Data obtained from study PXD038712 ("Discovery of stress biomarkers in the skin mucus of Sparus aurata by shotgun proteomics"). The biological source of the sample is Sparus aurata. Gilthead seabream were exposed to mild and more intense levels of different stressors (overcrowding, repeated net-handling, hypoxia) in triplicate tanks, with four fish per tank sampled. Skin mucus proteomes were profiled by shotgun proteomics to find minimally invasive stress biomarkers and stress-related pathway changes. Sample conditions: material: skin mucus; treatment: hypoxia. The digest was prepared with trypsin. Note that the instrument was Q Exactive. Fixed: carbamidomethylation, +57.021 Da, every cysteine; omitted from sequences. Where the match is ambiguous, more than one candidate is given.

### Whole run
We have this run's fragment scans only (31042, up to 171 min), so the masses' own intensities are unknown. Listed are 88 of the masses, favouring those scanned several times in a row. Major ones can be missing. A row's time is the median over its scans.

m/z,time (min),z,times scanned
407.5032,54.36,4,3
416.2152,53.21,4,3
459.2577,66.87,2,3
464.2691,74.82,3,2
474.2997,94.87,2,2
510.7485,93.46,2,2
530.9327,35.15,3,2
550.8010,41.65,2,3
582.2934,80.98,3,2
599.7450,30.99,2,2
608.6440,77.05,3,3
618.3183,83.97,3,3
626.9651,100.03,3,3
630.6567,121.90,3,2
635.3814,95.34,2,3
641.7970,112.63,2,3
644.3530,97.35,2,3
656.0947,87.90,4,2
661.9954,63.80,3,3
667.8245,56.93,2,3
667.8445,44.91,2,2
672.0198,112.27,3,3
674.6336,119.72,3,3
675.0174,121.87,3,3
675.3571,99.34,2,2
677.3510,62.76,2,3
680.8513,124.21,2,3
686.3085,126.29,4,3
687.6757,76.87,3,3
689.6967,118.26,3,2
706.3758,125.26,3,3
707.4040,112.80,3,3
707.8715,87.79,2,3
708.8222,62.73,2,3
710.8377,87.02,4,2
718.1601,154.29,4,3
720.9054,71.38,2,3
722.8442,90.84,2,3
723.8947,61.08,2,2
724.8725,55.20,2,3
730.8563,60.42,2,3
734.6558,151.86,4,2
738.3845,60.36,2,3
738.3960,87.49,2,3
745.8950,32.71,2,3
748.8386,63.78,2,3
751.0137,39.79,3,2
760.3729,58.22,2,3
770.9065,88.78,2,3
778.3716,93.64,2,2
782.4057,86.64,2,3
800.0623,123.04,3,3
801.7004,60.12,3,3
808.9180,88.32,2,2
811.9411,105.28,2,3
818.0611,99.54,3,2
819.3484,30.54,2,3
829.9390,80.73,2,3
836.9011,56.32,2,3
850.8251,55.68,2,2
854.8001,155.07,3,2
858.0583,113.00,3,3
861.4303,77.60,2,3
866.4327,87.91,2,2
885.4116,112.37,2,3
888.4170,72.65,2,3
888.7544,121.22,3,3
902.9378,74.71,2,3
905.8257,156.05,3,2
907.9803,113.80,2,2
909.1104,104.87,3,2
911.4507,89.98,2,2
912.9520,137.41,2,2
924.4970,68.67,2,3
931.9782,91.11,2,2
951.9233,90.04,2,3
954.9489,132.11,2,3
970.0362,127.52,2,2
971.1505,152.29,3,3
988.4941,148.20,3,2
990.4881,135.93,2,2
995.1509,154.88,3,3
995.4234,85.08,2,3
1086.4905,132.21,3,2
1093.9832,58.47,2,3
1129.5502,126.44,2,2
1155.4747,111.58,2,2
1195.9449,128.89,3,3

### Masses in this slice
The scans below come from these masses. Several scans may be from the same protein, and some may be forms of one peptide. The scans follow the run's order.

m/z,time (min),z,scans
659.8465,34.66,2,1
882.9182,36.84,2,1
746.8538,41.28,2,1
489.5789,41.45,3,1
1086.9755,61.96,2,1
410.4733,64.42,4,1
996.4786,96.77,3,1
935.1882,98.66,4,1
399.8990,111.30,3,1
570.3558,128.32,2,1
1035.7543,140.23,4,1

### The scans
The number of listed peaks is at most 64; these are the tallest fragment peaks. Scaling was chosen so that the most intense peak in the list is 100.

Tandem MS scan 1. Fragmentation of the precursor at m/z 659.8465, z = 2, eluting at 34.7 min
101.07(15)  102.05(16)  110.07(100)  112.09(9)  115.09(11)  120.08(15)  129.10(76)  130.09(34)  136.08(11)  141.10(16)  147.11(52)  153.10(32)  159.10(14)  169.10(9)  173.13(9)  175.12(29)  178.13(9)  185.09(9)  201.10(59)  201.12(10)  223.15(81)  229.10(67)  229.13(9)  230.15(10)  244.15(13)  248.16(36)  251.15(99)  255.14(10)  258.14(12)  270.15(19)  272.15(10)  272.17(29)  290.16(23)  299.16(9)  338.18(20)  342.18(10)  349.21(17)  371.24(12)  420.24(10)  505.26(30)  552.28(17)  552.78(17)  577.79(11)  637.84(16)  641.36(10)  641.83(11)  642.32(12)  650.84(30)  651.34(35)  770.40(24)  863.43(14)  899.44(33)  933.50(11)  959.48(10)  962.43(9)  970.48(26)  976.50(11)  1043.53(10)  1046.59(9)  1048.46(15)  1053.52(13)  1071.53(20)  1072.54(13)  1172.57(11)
Peptide: RLEELEEATTK (99%)
Peak assignments: immonium E 102.05, immonium R-NH3 112.09, y1-H2O 129.10, y1-NH3 130.09, y1 147.11, y2-H2O 230.15, y2 248.16, y3 349.21, a3 371.24, y4 420.24, b10-H2O^2+ 577.79, b5 641.36, precursor-H2O^2+ 650.84, precursor-NH3^2+ 651.34, b6 770.40, b7 899.44, b8 970.48, a9 1043.53, b9-H2O 1053.52, b9 1071.53, b10 1172.57

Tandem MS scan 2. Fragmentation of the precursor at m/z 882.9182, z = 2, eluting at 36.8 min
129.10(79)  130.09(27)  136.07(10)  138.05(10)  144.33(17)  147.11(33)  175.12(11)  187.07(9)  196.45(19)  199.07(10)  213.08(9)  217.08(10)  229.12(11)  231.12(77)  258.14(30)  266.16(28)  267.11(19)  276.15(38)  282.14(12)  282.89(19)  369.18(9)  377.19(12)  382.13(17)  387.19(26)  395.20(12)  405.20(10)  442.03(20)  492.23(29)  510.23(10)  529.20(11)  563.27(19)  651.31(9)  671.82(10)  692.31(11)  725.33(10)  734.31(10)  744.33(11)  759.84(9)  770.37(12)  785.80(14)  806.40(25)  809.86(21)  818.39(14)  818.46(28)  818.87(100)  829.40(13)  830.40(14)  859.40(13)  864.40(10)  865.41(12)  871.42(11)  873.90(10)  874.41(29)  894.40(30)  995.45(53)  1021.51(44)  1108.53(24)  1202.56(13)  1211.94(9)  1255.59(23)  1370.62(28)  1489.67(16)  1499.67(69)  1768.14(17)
Peptide: KHEDFLTTTEASEEK (99%)
Peak assignments: y1-H2O 129.10, y1-NH3 130.09, y1 147.11, internal SE-H2O 199.07, internal SE 217.08, y2-H2O 258.14, b2 266.16, internal HE 267.11, y2 276.15, b3-H2O 377.19, internal HED 382.13, y3-H2O 387.19, b3 395.20, y3 405.20, y4 492.23, b4 510.23, internal HEDF 529.20, y5 563.27, b12-H2O^2+ 671.82, y6 692.31, b6 770.37, b14^2+ 809.86, y14^2+ 818.87, b7 871.42, y8 894.40, y9 995.45, y10 1108.53, b10 1202.56, y11 1255.59, y12 1370.62, b13 1489.67, y13 1499.67

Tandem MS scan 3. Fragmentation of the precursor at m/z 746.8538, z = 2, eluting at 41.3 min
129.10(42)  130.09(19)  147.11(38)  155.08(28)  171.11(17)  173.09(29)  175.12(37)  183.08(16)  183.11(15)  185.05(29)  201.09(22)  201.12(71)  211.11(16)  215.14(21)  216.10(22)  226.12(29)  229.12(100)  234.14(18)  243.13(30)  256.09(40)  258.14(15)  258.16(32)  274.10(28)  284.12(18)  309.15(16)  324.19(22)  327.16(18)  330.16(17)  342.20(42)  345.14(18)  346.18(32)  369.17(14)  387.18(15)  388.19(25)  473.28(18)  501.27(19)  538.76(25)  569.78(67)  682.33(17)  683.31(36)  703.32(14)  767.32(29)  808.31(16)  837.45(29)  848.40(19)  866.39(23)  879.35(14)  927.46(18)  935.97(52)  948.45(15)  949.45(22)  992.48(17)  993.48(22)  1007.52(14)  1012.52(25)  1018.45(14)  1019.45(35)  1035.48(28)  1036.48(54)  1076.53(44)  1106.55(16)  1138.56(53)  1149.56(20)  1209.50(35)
Peptide: unidentified

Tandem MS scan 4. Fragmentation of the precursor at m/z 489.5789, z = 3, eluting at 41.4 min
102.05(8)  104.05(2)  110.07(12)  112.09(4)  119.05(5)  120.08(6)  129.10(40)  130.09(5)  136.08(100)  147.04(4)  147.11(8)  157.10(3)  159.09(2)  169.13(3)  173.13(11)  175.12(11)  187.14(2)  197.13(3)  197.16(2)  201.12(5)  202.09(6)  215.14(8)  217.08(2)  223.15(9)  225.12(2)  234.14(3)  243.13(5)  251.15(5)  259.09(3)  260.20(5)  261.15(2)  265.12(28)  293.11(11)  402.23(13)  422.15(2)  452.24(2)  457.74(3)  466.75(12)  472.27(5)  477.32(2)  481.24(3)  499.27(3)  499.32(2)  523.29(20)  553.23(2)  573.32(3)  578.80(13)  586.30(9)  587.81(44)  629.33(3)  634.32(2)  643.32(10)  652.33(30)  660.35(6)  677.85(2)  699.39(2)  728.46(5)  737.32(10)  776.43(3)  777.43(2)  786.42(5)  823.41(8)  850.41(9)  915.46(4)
Peptide: YEELESLSANRR (99%)
Peak assignments: immonium E 102.05, immonium R-NH3 112.09, immonium Y 136.08, internal SL-CO 173.13, y1 175.12, internal SL 201.12, internal EL-CO 215.14, internal ES 217.08, internal EL-H2O 225.12, internal EL 243.13, internal EE 259.09, a2 265.12, b2 293.11, y7^2+ 402.23, b3 422.15, y8-H2O^2+ 457.74, y8^2+ 466.75, y4-NH3 499.27, y9^2+ 523.29, y10-H2O^2+ 578.80, y5-NH3 586.30, y10^2+ 587.81, y11-H2O^2+ 643.32, y11^2+ 652.33, y6-NH3 699.39, y7-NH3 786.42, y8-NH3 915.46

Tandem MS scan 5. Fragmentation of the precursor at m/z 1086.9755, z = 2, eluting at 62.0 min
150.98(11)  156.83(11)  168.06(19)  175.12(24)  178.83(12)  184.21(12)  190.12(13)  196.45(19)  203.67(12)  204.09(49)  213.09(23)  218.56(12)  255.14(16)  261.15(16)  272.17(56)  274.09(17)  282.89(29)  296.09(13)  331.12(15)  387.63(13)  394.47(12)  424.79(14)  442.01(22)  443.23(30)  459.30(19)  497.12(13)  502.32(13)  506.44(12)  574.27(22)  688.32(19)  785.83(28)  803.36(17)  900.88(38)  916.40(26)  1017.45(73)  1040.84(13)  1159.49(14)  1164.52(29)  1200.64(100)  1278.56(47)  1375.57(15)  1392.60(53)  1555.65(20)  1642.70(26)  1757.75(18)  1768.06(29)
Peptide: LSSQDSYNNFTNNNMGNPR (99%)
Peak assignments: y1 175.12, y2-NH3 255.14, y2 272.17, internal SQD 331.12, y4 443.23, y5 574.27, y6 688.32, y8 916.40, y9 1017.45, y10 1164.52, y11 1278.56, y12-NH3 1375.57, y12 1392.60, y14 1642.70

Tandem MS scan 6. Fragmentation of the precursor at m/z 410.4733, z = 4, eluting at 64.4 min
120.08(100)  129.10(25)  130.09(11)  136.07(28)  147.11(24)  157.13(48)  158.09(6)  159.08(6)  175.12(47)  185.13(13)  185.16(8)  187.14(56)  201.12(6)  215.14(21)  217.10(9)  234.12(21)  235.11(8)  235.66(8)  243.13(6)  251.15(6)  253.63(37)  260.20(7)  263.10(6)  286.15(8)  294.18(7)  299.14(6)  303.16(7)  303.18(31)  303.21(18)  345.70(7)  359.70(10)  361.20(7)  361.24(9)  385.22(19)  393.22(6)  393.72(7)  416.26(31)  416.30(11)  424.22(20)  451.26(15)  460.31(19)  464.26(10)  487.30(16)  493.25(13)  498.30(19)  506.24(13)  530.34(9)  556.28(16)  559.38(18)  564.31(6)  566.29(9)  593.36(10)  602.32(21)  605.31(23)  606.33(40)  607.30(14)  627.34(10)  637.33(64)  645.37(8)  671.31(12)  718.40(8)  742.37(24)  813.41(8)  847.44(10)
Peptide: HRPDVIEFDNLKR (99%)
Peak assignments: immonium F 120.08, y1-NH3 158.09, y1 175.12, b4^2+ 253.63, b5^2+ 303.16, y2 303.21, b6^2+ 359.70, y3 416.30, b7^2+ 424.22, b4 506.24, y4 530.34, b5 605.31, y5 645.37, b6 718.40, b7 847.44

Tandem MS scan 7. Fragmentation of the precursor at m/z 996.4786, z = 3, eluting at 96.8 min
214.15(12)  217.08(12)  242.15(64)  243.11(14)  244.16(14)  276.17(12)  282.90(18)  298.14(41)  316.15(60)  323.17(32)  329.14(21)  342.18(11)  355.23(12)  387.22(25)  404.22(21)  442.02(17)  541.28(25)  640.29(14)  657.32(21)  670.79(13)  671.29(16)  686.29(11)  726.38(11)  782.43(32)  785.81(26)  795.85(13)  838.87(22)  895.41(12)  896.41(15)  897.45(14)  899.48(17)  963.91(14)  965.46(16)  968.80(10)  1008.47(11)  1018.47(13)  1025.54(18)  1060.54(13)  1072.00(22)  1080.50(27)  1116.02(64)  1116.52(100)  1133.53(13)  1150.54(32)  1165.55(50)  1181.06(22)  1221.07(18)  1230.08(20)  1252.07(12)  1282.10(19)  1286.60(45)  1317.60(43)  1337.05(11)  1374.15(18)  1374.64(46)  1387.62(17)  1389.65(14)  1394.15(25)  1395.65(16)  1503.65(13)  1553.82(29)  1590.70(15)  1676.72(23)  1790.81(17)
Peptide: VTDVNQVAEQLLSSDSCDKDQIHQTR as its M+1 isotope (99%)
Peak assignments: y2 276.17, b3-H2O 298.14, b3 316.15, internal DVN 329.14, internal VNQ 342.18, internal QLL 355.23, y3 404.22, y4 541.28, b6-NH3 640.29, b6 657.32, y6 782.43, y14^2+ 838.87, y15^2+ 895.41, y7 897.45, y8 1025.54, y18-NH3^2+ 1072.00, y18^2+ 1080.50, y19^2+ 1116.02, y19^2+ isotope 1116.52, y20^2+ 1165.55, y21-NH3^2+ 1221.07, y22^2+ 1286.60, y11 1387.62, y14 1676.72

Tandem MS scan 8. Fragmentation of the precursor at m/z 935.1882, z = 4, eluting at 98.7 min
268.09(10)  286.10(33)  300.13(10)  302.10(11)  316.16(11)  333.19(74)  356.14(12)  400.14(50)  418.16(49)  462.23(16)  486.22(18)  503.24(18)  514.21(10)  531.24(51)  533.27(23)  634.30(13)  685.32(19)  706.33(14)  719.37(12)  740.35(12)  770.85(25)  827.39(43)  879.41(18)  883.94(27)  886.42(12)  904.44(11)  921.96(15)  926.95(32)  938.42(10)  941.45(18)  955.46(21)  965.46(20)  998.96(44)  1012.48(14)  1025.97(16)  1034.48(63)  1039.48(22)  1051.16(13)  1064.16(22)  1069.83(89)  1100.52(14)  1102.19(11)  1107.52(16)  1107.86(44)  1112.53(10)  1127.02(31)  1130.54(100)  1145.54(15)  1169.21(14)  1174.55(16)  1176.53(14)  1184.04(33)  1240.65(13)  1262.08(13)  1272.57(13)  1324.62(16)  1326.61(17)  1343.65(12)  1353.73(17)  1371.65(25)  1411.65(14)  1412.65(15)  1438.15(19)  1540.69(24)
Peptide: DTSNIGQERVDGVNGQADDLIESGHPENASVAEWK (99%)
Peak assignments: b3-H2O 286.10, internal NGQ 300.13, internal ADD 302.10, y2-NH3 316.16, y2 333.19, b4-H2O 400.14, b4 418.16, y3 462.23, a5 503.24, b5-NH3 514.21, b5 531.24, y4 533.27, y11^2+ 634.30, y13^2+ 706.33, y6 719.37, y14^2+ 770.85, y15^2+ 827.39, y16^2+ 883.94, y8 904.44, y17^2+ 941.45, y18^2+ 998.96, y19-NH3^2+ 1025.97, y19^2+ 1034.48, y30^3+ 1069.83, b10 1100.52, y31^3+ 1107.52, y31^3+ isotope 1107.86, y10-H2O 1112.53, y21^2+ 1127.02, y10 1130.54, y32^3+ 1145.54, y33^3+ 1174.55, y22^2+ 1184.04, y24^2+ 1262.08, b12 1272.57, y12 1324.62, a13 1343.65, b13 1371.65, y13 1411.65, y13 isotope 1412.65, y14 1540.69

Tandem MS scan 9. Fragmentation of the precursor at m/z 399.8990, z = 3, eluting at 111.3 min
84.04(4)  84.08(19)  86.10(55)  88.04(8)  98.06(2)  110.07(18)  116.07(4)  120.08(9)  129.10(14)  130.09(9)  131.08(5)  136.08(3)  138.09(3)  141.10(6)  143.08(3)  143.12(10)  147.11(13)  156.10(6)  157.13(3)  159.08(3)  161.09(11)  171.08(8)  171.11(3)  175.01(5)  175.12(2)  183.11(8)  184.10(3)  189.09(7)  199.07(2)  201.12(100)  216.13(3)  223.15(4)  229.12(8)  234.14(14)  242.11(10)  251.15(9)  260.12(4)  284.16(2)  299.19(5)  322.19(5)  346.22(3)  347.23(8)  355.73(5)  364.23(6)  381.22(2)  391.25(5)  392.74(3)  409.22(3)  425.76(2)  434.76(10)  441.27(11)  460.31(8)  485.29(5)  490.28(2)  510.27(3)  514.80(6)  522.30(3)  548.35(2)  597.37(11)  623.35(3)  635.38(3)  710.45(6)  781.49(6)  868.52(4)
Peptide: DLTSALHLLSK (99%)
Peak assignments: immonium K-NH3 84.08, immonium L/I 86.10, a1 88.04, immonium H 110.07, y1-H2O 129.10, y1-NH3 130.09, internal SA-CO 131.08, y1 147.11, internal SA 159.08, internal TS-CO 161.09, internal TS-H2O 171.08, internal TS 189.09, a2 201.12, y2-H2O 216.13, internal LH-CO 223.15, b2 229.12, y2 234.14, internal TSA-H2O 242.11, internal LH 251.15, internal TSA 260.12, y5^2+ 299.19, internal ALH 322.19, y3 347.23, y6^2+ 355.73, internal LHL 364.23, y7^2+ 391.25, internal SALH 409.22, y8-H2O^2+ 425.76, y8^2+ 434.76, y4 460.31, y9^2+ 485.29, y5 597.37, y6 710.45, y7 781.49, y8 868.52

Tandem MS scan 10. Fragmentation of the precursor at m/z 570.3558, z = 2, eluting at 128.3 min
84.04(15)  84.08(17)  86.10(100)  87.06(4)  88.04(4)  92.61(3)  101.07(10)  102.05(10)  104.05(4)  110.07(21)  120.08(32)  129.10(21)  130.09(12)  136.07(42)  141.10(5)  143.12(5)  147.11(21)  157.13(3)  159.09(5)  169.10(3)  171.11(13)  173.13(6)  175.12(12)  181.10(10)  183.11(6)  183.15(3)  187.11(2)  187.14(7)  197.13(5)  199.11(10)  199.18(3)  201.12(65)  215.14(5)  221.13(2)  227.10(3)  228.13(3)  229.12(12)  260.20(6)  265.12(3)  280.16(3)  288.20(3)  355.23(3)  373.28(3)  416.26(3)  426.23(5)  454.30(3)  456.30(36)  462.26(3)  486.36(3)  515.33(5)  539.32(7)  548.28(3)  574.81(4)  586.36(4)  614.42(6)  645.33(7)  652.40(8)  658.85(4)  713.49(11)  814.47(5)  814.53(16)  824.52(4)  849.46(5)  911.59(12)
Peptide: DLPTVQLLIK (99%)
Peak assignments: immonium Q-NH3 84.04, immonium K-NH3 84.08, immonium L/I 86.10, a1 88.04, immonium Q 101.07, y1-H2O 129.10, y1-NH3 130.09, y1 147.11, internal PT-CO 171.11, internal PT-H2O 181.10, internal PT 199.11, a2 201.12, internal VQ 228.13, b2 229.12, y2 260.20, internal QLL 355.23, y3 373.28, internal PTVQ 426.23, internal VQLL 454.30, y8^2+ 456.30, y4 486.36, internal PTVQL 539.32, y5 614.42, internal PTVQLL 652.40, y6 713.49, y7 814.53, y8 911.59

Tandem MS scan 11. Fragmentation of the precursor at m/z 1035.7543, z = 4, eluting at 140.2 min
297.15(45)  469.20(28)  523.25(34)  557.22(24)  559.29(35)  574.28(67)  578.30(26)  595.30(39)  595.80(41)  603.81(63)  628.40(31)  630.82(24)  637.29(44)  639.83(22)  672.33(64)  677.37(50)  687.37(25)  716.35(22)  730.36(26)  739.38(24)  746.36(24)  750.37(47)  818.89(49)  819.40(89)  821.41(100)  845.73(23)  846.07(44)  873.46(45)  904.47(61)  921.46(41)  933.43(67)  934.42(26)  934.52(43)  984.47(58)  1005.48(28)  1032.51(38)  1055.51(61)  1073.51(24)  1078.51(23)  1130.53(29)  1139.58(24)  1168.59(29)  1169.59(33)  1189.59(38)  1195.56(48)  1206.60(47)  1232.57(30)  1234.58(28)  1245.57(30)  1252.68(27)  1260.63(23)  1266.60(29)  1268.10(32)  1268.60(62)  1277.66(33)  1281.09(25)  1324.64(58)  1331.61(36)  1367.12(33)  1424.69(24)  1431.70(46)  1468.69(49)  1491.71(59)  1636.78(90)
Peptide: EIEEEIQSHHPLIDSLHEQAQALPQAYVNFPEVDGR as its M+1 isotope (80%) / anything else (20%)
Peak assignments: internal PQA 297.15, y6 672.33, y13^2+ 746.36, y7 819.40, b22^3+ 845.73, b22^3+ isotope 846.07, y8 933.43, y9 1032.51, y10 1195.56, b21^2+ 1232.57, y11 1266.60, b22^2+ 1268.10, b22^2+ isotope 1268.60, b23^2+ 1324.64, y13 1491.71

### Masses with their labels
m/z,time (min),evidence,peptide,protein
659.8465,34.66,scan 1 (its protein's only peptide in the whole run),RLEELEEATTK,LUZP1 (rests on one peptide)
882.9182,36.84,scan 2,KHEDFLTTTEASEEK,SPTBN2
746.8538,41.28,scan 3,unassigned,-
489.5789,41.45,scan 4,YEELESLSANRR,SPTBN2
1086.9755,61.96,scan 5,LSSQDSYNNFTNNNMGNPR,BCAS3
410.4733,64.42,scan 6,HRPDVIEFDNLKR,SPTBN2
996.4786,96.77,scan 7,VTDVNQVAEQLLSSDSCDKDQIHQTR as its M+1 isotope,SPTBN2
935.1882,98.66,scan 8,DTSNIGQERVDGVNGQADDLIESGHPENASVAEWK,SPTBN2
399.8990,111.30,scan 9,DLTSALHLLSK,SPTBN2
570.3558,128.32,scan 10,DLPTVQLLIK,SPTBN2
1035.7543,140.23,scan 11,EIEEEIQSHHPLIDSLHEQAQALPQAYVNFPEVDGR as its M+1 isotope (uncertain),"SPTBN2, if the peptide is right"

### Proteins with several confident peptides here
- Scans 2, 4, 6, 7, 8, 9 and 10: 7 peptides of Spectrin beta chain (SPTBN2, A0A671YL46). These scans cover residues 218-230, 672-682, 834-845, 908-933, 1213-1227, 1519-1528 and 1748-1782 of its 2377 residues. Scan 11 may belong here too.